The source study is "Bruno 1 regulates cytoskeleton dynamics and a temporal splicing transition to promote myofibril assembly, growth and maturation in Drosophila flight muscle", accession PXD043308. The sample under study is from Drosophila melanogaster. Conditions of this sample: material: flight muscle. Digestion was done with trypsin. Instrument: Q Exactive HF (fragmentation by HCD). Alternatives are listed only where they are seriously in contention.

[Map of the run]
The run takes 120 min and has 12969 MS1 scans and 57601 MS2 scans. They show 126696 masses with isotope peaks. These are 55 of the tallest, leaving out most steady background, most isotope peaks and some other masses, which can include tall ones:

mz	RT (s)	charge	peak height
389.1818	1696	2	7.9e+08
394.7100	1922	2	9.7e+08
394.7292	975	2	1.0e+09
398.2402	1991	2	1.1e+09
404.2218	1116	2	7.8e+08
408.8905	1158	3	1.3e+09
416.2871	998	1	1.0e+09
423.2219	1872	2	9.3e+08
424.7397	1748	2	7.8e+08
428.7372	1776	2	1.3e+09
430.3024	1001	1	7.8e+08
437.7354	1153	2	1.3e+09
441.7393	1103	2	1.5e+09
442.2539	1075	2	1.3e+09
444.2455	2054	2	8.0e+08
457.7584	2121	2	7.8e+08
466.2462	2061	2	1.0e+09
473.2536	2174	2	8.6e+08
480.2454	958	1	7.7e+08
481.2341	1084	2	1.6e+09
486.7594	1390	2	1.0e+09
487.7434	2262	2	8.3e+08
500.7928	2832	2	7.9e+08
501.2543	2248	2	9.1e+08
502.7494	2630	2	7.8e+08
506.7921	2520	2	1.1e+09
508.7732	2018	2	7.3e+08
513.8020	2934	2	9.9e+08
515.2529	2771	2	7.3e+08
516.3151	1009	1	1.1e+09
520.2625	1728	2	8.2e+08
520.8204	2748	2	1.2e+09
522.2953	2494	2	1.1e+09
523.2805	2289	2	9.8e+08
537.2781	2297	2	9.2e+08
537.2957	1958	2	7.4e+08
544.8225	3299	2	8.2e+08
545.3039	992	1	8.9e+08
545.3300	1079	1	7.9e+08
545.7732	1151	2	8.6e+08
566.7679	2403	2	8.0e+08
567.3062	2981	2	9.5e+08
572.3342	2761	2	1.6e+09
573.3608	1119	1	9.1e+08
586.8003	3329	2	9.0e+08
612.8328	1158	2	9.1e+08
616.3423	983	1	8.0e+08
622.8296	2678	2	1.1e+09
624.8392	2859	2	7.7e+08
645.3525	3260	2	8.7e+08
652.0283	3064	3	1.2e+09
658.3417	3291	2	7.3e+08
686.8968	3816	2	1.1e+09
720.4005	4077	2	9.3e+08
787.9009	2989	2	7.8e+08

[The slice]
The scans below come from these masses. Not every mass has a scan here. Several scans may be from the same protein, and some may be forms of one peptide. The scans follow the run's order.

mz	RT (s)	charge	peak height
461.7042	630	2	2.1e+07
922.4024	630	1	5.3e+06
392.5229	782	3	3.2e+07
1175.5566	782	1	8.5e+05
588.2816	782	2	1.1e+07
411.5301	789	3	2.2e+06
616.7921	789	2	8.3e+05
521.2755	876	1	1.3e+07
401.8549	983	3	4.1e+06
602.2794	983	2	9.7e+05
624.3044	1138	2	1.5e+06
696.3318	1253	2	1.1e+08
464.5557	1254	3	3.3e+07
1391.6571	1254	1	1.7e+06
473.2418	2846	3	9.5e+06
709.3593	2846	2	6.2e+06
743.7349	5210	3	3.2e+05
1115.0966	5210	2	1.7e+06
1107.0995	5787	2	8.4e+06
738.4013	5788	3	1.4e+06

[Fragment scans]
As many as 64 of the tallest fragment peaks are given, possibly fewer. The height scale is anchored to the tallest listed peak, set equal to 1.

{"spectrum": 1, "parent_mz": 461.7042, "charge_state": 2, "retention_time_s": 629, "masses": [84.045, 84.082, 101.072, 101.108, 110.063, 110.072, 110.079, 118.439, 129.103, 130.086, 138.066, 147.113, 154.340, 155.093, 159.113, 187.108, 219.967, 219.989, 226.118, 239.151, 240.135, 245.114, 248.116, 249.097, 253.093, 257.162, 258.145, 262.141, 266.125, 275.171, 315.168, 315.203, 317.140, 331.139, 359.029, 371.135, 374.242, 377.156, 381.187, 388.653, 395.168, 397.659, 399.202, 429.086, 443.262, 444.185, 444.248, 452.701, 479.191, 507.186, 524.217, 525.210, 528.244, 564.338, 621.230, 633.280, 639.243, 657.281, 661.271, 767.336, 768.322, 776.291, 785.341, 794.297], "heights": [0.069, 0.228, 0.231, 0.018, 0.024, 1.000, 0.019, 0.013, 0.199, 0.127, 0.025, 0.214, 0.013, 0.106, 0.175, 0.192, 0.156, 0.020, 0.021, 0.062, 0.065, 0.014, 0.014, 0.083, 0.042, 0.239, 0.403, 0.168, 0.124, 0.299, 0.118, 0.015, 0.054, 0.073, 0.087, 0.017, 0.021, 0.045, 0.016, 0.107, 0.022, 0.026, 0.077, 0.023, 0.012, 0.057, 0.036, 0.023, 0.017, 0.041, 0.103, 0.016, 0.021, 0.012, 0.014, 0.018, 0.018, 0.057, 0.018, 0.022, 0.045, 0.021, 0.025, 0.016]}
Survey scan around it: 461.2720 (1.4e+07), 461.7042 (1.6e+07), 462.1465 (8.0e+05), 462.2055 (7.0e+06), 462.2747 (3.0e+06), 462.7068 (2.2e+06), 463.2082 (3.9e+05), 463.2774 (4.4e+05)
Peaks accounted for:
imm. E-H2O	84.045
imm. K-NH3	84.082
imm. Q	101.072
imm. K	101.108
imm. H	110.072
y1-H2O	129.103
y1-NH3	130.086
y1	147.113
y2-NH3	245.114
b2-H2O	248.116
b2-NH3	249.097
internal-HD	253.093
y2	262.141
b2	266.125
b5^2	331.139
b3-H2O	377.156
y3-H2O	381.187
b6^2	388.653
b3	395.168
y3	399.202
precursor-H2O^2	452.701
b4-NH3	507.186
b4	524.217
y4	528.244
a5	633.280
y5	657.281
b5	661.271
y6-H2O	767.336
y6-NH3	768.322
b6	776.291
y6	785.341
ID: HQEEHDK
ID confidence: confident, 99%

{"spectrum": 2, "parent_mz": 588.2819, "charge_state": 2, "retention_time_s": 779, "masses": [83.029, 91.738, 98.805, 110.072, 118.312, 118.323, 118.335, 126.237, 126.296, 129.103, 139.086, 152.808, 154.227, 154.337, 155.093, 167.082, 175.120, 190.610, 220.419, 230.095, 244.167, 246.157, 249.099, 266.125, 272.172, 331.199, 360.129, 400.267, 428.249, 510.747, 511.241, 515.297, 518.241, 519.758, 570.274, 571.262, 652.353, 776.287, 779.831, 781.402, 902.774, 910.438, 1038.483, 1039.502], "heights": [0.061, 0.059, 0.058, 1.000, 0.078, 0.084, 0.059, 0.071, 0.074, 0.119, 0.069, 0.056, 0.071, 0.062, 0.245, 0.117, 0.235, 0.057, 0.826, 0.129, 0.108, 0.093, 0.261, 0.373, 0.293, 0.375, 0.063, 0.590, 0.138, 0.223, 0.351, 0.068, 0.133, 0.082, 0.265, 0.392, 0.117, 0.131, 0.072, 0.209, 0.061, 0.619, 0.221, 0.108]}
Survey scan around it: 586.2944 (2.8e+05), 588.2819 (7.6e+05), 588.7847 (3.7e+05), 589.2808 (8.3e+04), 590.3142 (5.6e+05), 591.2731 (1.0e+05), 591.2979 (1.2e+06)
Compared with scan 1, the neutral mass is about 253.16 Da heavier. Recurring here: scan 1's b2 and b6. Moved by the same mass: scan 1's y1 to 400.267 (y3 here), y2 to 515.297 (y4 here), y3 to 652.353 (y5 here), y4 to 781.402 (y6 here), y5 to 910.438 (y7 here).
Peaks accounted for:
imm. H	110.072
y1	175.120
b2-NH3	249.099
b2	266.125
y2	272.172
y3	400.267
y8-H2O^2	510.747
y8-NH3^2	511.241
y4	515.297
y8^2	519.758
y5	652.353
b6	776.287
y6	781.402
y7	910.438
y8	1038.483
ID: HQEEHDKPR
ID confidence: confident, 99%

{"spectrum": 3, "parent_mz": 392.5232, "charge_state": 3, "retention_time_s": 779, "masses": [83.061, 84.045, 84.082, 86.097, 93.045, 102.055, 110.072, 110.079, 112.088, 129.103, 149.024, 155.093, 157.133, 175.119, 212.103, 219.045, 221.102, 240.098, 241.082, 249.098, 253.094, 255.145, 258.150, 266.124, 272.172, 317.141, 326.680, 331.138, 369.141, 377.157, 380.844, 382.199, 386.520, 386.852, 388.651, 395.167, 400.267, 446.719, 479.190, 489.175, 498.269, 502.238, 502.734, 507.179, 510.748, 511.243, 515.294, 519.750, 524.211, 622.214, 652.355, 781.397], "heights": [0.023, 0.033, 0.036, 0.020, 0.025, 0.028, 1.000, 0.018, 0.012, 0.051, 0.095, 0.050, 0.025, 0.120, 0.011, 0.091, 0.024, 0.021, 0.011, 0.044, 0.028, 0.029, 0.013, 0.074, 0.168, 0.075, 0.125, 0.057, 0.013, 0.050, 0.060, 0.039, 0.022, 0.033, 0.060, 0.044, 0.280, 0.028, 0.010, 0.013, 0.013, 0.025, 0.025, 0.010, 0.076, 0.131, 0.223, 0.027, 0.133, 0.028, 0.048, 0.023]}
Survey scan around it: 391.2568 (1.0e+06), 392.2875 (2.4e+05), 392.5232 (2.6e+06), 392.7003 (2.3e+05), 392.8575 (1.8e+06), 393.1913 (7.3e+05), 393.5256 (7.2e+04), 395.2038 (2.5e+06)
Same neutral mass as scan 2, at another charge and at about the same time. The peaks in common include scan 2's b2, y1, y2, y3, y4, y5, y6 and y8^2.
Peaks accounted for:
imm. E-H2O	84.045
imm. K-NH3	84.082
imm. E	102.055
imm. H	110.072
imm. R-NH3	112.088
y1	175.119
b2-NH3	249.098
internal-HD	253.094
y2-NH3	255.145
y4^2	258.150
b2	266.124
y2	272.172
y5^2	326.680
b5^2	331.138
b3-H2O	377.157
y6-H2O^2	382.199
precursor-H2O^3	386.520
precursor-NH3^3	386.852
b6^2	388.651
b3	395.167
y3	400.267
y7-H2O^2	446.719
y4-NH3	498.269
b4-NH3	507.179
y8-H2O^2	510.748
y8-NH3^2	511.243
y4	515.294
y8^2	519.750
b4	524.211
y5	652.355
y6	781.397
ID: HQEEHDKPR
ID confidence: confident, 99%

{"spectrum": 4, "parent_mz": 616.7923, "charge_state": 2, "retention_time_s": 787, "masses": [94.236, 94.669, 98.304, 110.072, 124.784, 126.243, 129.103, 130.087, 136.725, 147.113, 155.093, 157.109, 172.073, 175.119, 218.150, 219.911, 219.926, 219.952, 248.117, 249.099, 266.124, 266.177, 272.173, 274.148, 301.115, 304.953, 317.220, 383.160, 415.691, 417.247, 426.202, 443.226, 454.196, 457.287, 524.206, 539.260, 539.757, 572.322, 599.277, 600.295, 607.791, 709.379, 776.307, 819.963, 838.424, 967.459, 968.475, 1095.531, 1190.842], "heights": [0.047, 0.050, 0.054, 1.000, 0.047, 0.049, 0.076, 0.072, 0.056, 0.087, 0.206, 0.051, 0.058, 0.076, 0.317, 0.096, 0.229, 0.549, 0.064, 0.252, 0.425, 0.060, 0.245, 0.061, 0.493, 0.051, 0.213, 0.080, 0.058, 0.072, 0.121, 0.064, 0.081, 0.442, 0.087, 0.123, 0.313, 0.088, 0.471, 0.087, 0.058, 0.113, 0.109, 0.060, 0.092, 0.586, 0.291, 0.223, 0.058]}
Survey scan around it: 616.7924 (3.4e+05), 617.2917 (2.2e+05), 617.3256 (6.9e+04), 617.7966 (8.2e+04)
Relative to scan 2, this peptide measures about 57.02 Da heavier. Recurring here: that scan's b2, y1 and y2. Shifted by that mass: that scan's y3 to 457.287, y4 to 572.322, y5 to 709.379, y6 to 838.424, y7 to 967.459.
Peaks accounted for:
imm. H	110.072
y1-H2O	157.109
y1	175.119
b2-H2O	248.117
b2-NH3	249.099
b2	266.124
y2	272.173
y3	457.287
b4	524.206
y8-H2O^2	539.260
y8-NH3^2	539.757
y4	572.322
precursor-H2O^2	607.791
y5	709.379
b6	776.307
y6	838.424
y7	967.459
y8	1095.531
ID: HQEEHDK[Carbamidomethyl]PR
ID confidence: fairly confident, 90%

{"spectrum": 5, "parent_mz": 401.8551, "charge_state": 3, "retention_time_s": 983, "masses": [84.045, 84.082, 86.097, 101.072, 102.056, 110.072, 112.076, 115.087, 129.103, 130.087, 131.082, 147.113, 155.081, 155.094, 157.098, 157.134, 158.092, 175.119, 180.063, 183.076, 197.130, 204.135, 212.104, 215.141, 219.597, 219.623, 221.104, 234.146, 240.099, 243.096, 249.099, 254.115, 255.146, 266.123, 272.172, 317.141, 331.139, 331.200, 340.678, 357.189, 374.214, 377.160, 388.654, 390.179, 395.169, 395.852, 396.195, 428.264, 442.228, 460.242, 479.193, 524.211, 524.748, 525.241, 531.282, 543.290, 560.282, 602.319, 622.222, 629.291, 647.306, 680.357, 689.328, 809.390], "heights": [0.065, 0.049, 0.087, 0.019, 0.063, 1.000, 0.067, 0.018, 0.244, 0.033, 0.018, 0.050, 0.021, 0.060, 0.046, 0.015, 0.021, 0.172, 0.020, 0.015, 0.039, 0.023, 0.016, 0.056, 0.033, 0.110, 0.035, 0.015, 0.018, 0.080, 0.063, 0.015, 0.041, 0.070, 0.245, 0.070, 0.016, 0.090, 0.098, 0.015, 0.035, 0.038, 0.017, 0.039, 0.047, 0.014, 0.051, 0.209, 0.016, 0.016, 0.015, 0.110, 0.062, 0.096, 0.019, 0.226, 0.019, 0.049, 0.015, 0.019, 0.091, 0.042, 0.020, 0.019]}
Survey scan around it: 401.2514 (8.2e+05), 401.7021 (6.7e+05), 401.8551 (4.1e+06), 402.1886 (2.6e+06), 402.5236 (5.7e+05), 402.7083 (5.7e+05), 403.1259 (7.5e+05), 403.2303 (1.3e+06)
Relative to scan 2, the neutral mass is about 27.99 Da heavier. Recurring here: that scan's b2, y1 and y2. Shifted by that mass: scan 2's y3 to 428.264, y4 to 543.290, y6 to 809.390.
Peaks accounted for:
imm. E-H2O	84.045
imm. Q	101.072
imm. E	102.056
imm. H	110.072
y1-NH3	158.092
y1	175.119
b2-NH3	249.099
y2-NH3	255.146
b2	266.123
y2	272.172
b5^2	331.139
y5^2	340.678
b3-H2O	377.160
b6^2	388.654
b3	395.169
precursor-H2O^3	395.852
y6-H2O^2	396.195
y3	428.264
b4	524.211
y8-H2O^2	524.748
y8-NH3^2	525.241
y4	543.290
y6	809.390
ID: HQEEHDK[Formyl]PR
ID confidence: fairly confident, 90%

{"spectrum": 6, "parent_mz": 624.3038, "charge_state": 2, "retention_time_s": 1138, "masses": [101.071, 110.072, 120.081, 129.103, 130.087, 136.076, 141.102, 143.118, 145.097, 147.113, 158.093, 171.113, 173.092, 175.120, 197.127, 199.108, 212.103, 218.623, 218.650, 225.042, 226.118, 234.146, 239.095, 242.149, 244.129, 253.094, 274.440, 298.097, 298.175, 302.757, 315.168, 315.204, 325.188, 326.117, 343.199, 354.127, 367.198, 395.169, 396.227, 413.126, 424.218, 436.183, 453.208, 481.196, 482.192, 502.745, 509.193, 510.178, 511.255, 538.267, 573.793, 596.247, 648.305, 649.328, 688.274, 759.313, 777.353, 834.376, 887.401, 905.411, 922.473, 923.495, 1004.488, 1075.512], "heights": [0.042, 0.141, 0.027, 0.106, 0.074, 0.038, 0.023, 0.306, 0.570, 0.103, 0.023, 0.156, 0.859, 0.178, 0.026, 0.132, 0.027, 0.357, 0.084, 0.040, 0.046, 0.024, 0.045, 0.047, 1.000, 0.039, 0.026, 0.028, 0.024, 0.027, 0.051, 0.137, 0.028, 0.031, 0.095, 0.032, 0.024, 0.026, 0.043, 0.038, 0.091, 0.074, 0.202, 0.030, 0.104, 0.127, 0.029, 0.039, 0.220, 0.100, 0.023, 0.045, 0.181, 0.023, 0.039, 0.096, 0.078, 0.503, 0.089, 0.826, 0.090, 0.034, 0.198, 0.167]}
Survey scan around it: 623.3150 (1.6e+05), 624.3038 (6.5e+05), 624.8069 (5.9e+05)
Peaks accounted for:
imm. H	110.072
y1-H2O	129.103
y1-NH3	130.087
imm. Y	136.076
internal-AV-CO	143.118
a2	145.097
y1	147.113
internal-AV	171.113
b2	173.092
b3-H2O	226.118
internal-AAV	242.149
b3	244.129
a4	315.204
b4-H2O	325.188
b4	343.199
y3	367.198
internal-AGEH	395.169
b5-H2O	396.227
y4	424.218
y9^2	453.208
y10^2	502.745
y5	511.255
y11^2	538.267
y6	648.305
y7	777.353
y8	834.376
y9-H2O	887.401
y9	905.411
y10	1004.488
y11	1075.512
ID: TAAVAGEHSGGYK
ID confidence: confident, 99%

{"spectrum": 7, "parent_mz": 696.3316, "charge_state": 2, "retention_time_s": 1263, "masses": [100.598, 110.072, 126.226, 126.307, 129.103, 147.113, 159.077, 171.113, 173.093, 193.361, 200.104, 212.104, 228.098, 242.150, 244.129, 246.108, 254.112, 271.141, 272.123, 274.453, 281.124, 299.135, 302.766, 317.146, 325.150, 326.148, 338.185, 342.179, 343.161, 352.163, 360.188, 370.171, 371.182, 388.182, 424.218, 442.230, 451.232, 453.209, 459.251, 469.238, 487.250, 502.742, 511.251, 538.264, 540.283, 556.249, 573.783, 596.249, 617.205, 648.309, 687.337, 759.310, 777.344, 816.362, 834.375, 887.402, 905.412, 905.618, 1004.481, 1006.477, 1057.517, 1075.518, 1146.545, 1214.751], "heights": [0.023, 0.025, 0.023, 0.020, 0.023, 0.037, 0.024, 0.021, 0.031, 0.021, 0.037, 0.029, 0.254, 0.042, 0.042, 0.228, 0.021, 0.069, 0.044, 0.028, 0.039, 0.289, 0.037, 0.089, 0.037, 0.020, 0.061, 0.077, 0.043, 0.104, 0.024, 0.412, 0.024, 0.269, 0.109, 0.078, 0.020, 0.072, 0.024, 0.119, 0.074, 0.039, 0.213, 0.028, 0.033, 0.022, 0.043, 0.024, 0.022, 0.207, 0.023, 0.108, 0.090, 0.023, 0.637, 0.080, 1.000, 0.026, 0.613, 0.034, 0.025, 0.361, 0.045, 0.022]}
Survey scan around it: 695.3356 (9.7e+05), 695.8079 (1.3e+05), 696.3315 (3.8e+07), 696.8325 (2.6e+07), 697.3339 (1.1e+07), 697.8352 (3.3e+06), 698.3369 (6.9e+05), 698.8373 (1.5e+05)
Relative to scan 6, the neutral mass is about 144.06 Da heavier. Shared peaks include scan 6's y7, y8, y9, y9^2, y10, y10^2, y11 and y11^2. Shifted by that mass: scan 6's b2 to 317.146 (b4 here), b3 to 388.182 (b5 here), b4 to 487.250 (b6 here).
Peaks accounted for:
imm. H	110.072
y1-H2O	129.103
y1	147.113
internal-GT	159.077
internal-AV	171.113
internal-TA	173.093
b3-H2O	228.098
internal-AAV	242.150
internal-TAA	244.129
b3	246.108
b4-H2O	299.135
b4	317.146
a5	360.188
b5-H2O	370.171
b5	388.182
y4	424.218
y9^2	453.209
b6-H2O	469.238
b6	487.250
y10^2	502.742
y5	511.251
y11^2	538.264
b7-H2O	540.283
y12^2	573.783
y6	648.309
y7	777.344
y8-H2O	816.362
y8	834.375
y9-H2O	887.402
y9	905.412
y10	1004.481
y11-H2O	1057.517
y11	1075.518
y12	1146.545
ID: SGTAAVAGEHSGGYK
ID confidence: confident, 99%

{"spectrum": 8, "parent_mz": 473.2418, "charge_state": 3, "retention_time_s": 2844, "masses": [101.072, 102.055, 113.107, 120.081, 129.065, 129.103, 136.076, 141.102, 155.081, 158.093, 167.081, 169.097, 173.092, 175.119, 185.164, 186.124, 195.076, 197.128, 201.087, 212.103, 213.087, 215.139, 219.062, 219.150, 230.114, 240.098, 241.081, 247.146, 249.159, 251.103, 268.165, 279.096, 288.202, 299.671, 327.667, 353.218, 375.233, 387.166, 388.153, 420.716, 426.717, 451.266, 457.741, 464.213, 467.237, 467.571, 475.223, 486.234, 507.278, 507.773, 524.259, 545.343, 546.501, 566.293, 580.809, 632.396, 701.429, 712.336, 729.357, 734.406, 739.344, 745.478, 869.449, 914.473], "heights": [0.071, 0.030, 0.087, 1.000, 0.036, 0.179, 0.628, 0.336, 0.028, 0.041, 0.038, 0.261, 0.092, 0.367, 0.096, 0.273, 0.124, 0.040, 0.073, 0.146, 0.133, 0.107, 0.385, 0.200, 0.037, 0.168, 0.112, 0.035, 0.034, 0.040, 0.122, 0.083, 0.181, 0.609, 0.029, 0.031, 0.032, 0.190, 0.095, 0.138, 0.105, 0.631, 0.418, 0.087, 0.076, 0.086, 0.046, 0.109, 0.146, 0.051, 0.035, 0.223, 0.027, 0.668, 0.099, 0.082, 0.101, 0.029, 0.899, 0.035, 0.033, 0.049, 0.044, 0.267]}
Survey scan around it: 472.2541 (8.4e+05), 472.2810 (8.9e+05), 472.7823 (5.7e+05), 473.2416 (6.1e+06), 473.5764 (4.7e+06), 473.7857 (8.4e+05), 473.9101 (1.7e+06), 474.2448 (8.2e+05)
Peaks accounted for:
a1	101.072
imm. E	102.055
imm. F	120.081
imm. Y	136.076
y1-NH3	158.093
y1	175.119
internal-FV-CO	219.150
a2	230.114
b2-H2O	240.098
b2-NH3	241.081
internal-FV	247.146
internal-YD-CO	251.103
internal-YD	279.096
y2	288.202
b3-H2O	387.166
b3-NH3	388.153
b6^2	426.717
y3	451.266
y6^2	457.741
internal-K[Carbamidomethyl]YD	464.213
precursor-H2O^3	467.237
precursor-NH3^3	467.571
b7-H2O^2	475.223
b4-H2O	486.234
y7^2	507.278
y4	566.293
y8^2	580.809
y5-NH3	712.336
y5	729.357
y6	914.473
ID: QEFVK[Carbamidomethyl]YDYLR
ID confidence: fairly confident, 90%

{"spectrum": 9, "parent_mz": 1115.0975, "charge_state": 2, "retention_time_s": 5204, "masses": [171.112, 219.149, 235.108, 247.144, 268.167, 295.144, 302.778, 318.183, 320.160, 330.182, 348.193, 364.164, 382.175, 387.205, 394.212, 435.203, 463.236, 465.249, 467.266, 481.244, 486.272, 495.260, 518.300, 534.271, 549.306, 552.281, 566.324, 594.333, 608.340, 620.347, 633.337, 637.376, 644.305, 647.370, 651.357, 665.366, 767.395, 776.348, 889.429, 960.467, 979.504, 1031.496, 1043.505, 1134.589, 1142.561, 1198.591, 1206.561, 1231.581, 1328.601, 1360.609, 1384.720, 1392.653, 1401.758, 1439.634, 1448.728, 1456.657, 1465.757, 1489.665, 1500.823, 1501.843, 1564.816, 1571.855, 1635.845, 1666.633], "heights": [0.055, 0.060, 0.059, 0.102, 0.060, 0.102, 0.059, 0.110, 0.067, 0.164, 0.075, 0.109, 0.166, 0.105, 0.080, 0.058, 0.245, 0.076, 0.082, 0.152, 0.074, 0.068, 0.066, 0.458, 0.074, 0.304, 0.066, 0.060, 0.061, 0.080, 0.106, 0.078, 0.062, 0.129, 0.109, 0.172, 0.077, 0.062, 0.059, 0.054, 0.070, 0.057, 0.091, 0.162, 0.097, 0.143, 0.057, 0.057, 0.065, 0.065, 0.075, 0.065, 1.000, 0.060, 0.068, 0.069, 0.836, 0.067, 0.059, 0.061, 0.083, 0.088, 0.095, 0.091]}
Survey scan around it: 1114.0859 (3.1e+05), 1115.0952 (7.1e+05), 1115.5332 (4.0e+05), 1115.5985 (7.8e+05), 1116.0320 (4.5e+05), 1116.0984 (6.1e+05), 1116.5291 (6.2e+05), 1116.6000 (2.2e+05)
Peaks accounted for:
internal-AVP	268.167
internal-FVA	318.183
b3-H2O	330.182
b3	348.193
internal-SFF-H2O	364.164
internal-SFF	382.175
internal-FFV	394.212
internal-FFVA	465.249
a4	467.266
internal-SFFV	481.244
b4	495.260
b5	594.333
y5	608.340
b6	665.366
y10	1198.591
y13-CH4SO	1401.758
y13-NH3	1448.728
y13	1465.757
y14-CH4SO	1500.823
y14	1564.816
y15-CH4SO	1571.855
y15	1635.845
ID: LSFFVAVPAVGLC[Carbamidomethyl]M[Oxidation]LNAYLK
ID confidence: fairly confident, 90%

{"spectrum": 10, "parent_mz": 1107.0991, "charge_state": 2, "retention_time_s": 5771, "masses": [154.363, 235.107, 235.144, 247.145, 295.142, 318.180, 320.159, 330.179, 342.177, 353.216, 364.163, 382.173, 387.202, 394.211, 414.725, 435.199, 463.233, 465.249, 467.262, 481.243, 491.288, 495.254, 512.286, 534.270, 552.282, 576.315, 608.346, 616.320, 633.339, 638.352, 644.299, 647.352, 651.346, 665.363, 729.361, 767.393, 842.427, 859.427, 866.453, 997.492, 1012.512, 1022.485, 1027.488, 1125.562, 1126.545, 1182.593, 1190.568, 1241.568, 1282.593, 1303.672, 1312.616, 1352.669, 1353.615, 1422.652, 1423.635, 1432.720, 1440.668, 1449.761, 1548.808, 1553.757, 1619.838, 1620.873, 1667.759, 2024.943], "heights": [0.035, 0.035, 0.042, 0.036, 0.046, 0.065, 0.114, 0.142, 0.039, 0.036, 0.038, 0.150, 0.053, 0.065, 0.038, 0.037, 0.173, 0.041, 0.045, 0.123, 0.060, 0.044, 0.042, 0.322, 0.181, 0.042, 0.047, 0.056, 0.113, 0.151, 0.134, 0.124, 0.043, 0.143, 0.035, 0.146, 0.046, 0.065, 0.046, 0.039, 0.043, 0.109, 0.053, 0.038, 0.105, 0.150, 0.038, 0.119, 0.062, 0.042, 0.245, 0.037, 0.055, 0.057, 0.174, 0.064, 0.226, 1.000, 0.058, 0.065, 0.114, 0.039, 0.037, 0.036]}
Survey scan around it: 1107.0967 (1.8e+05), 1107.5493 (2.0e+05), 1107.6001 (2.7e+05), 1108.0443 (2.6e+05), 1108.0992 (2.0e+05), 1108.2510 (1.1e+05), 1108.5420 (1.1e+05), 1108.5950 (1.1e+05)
Relative to scan 9, this peptide measures about 16.00 Da lighter. The peaks in common include that scan's b4, b6 and y5. Moved by the same mass: that scan's y10 to 1182.593, y13 to 1449.761, y14 to 1548.808, y15 to 1619.838.
Peaks accounted for:
internal-FVA	318.180
b3-H2O	330.179
internal-SFF-H2O	364.163
internal-SFF	382.173
internal-FFV	394.211
internal-FFVA	465.249
a4	467.262
internal-SFFV	481.243
b4	495.254
b5-H2O	576.315
y5	608.346
b6-H2O	647.352
b6	665.363
y8	1012.512
y9	1125.562
y10	1182.593
y13-NH3	1432.720
y13	1449.761
y14	1548.808
y15	1619.838
ID: LSFFVAVPAVGLC[Carbamidomethyl]MLNAYLK
ID confidence: fairly confident, 90%
Probably mixed in: VYGLNNIQADEMVEFSSGLK (2+, m/z 1107.54): b3 320.159, y7 767.393, y8 866.453, y9 997.492, y10 1126.545, y11 1241.568

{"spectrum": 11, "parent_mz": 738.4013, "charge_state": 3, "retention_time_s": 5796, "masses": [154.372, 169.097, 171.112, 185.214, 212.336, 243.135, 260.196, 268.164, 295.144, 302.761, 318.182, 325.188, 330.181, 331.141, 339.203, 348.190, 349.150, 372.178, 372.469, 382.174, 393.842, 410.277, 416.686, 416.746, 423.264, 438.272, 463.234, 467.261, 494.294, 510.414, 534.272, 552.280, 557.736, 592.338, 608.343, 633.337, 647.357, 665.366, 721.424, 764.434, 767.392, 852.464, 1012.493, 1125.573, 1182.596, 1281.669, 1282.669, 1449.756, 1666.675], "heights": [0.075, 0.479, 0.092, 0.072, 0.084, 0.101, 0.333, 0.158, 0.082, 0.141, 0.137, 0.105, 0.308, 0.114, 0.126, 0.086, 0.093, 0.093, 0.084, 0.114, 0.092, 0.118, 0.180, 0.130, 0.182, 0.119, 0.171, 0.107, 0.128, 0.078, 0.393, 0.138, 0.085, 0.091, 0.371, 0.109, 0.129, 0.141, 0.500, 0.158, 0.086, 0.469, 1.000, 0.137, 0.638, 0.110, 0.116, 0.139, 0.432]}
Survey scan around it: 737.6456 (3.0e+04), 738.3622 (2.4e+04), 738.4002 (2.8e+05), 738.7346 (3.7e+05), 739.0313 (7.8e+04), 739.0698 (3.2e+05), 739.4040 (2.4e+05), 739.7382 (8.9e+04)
The same neutral mass as scan 10, in a different charge state and at about the same time. The peaks in common include that scan's b6, y5, y8, y9, y10 and y13.
Peaks accounted for:
internal-PA	169.097
internal-VA	171.112
y2	260.196
internal-AVP	268.164
internal-FF	295.144
internal-FVA	318.182
internal-PAVG	325.188
b3-H2O	330.181
internal-GLC[Carbamidomethyl]	331.141
internal-AVPA	339.203
b3	348.190
internal-NAY	349.150
internal-SFF	382.174
y3	423.264
internal-PAVGL	438.272
y4	494.294
y5	608.343
b6-H2O	647.357
b6	665.366
y6	721.424
b7	764.434
y7	852.464
y8	1012.493
y9	1125.573
y10	1182.596
y11	1281.669
y11+i	1282.669
y13	1449.756
ID: LSFFVAVPAVGLC[Carbamidomethyl]MLNAYLK
ID confidence: confident, 99%

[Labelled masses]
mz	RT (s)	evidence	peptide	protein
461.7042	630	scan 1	HQEEHDK	levy
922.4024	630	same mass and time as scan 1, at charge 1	HQEEHDK	levy
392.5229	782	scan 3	HQEEHDKPR	levy
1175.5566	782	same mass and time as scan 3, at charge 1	HQEEHDKPR	levy
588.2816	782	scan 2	HQEEHDKPR	levy
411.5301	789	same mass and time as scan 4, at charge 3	HQEEHDK[Carbamidomethyl]PR	levy
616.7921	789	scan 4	HQEEHDK[Carbamidomethyl]PR	levy
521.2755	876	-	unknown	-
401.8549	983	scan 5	HQEEHDK[Formyl]PR	levy
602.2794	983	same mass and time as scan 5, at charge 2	HQEEHDK[Formyl]PR	levy
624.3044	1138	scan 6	TAAVAGEHSGGYK	levy
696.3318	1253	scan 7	SGTAAVAGEHSGGYK	levy
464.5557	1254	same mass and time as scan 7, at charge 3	SGTAAVAGEHSGGYK	levy
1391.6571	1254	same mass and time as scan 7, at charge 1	SGTAAVAGEHSGGYK	levy
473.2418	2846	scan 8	QEFVK[Carbamidomethyl]YDYLR	levy
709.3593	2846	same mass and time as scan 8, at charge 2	QEFVK[Carbamidomethyl]YDYLR	levy
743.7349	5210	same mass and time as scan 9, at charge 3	LSFFVAVPAVGLC[Carbamidomethyl]M[Oxidation]LNAYLK	levy
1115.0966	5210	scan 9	LSFFVAVPAVGLC[Carbamidomethyl]M[Oxidation]LNAYLK	levy
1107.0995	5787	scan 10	LSFFVAVPAVGLC[Carbamidomethyl]MLNAYLK	levy
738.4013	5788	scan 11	LSFFVAVPAVGLC[Carbamidomethyl]MLNAYLK	levy

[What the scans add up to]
- Scans 1, 2, 3, 4, 5, 6, 7, 8, 9, 10 and 11: 6 peptides of Levy, isoform A (levy, Q9W1N3). These scans cover residues 22-36 and 41-79 of its 109 residues.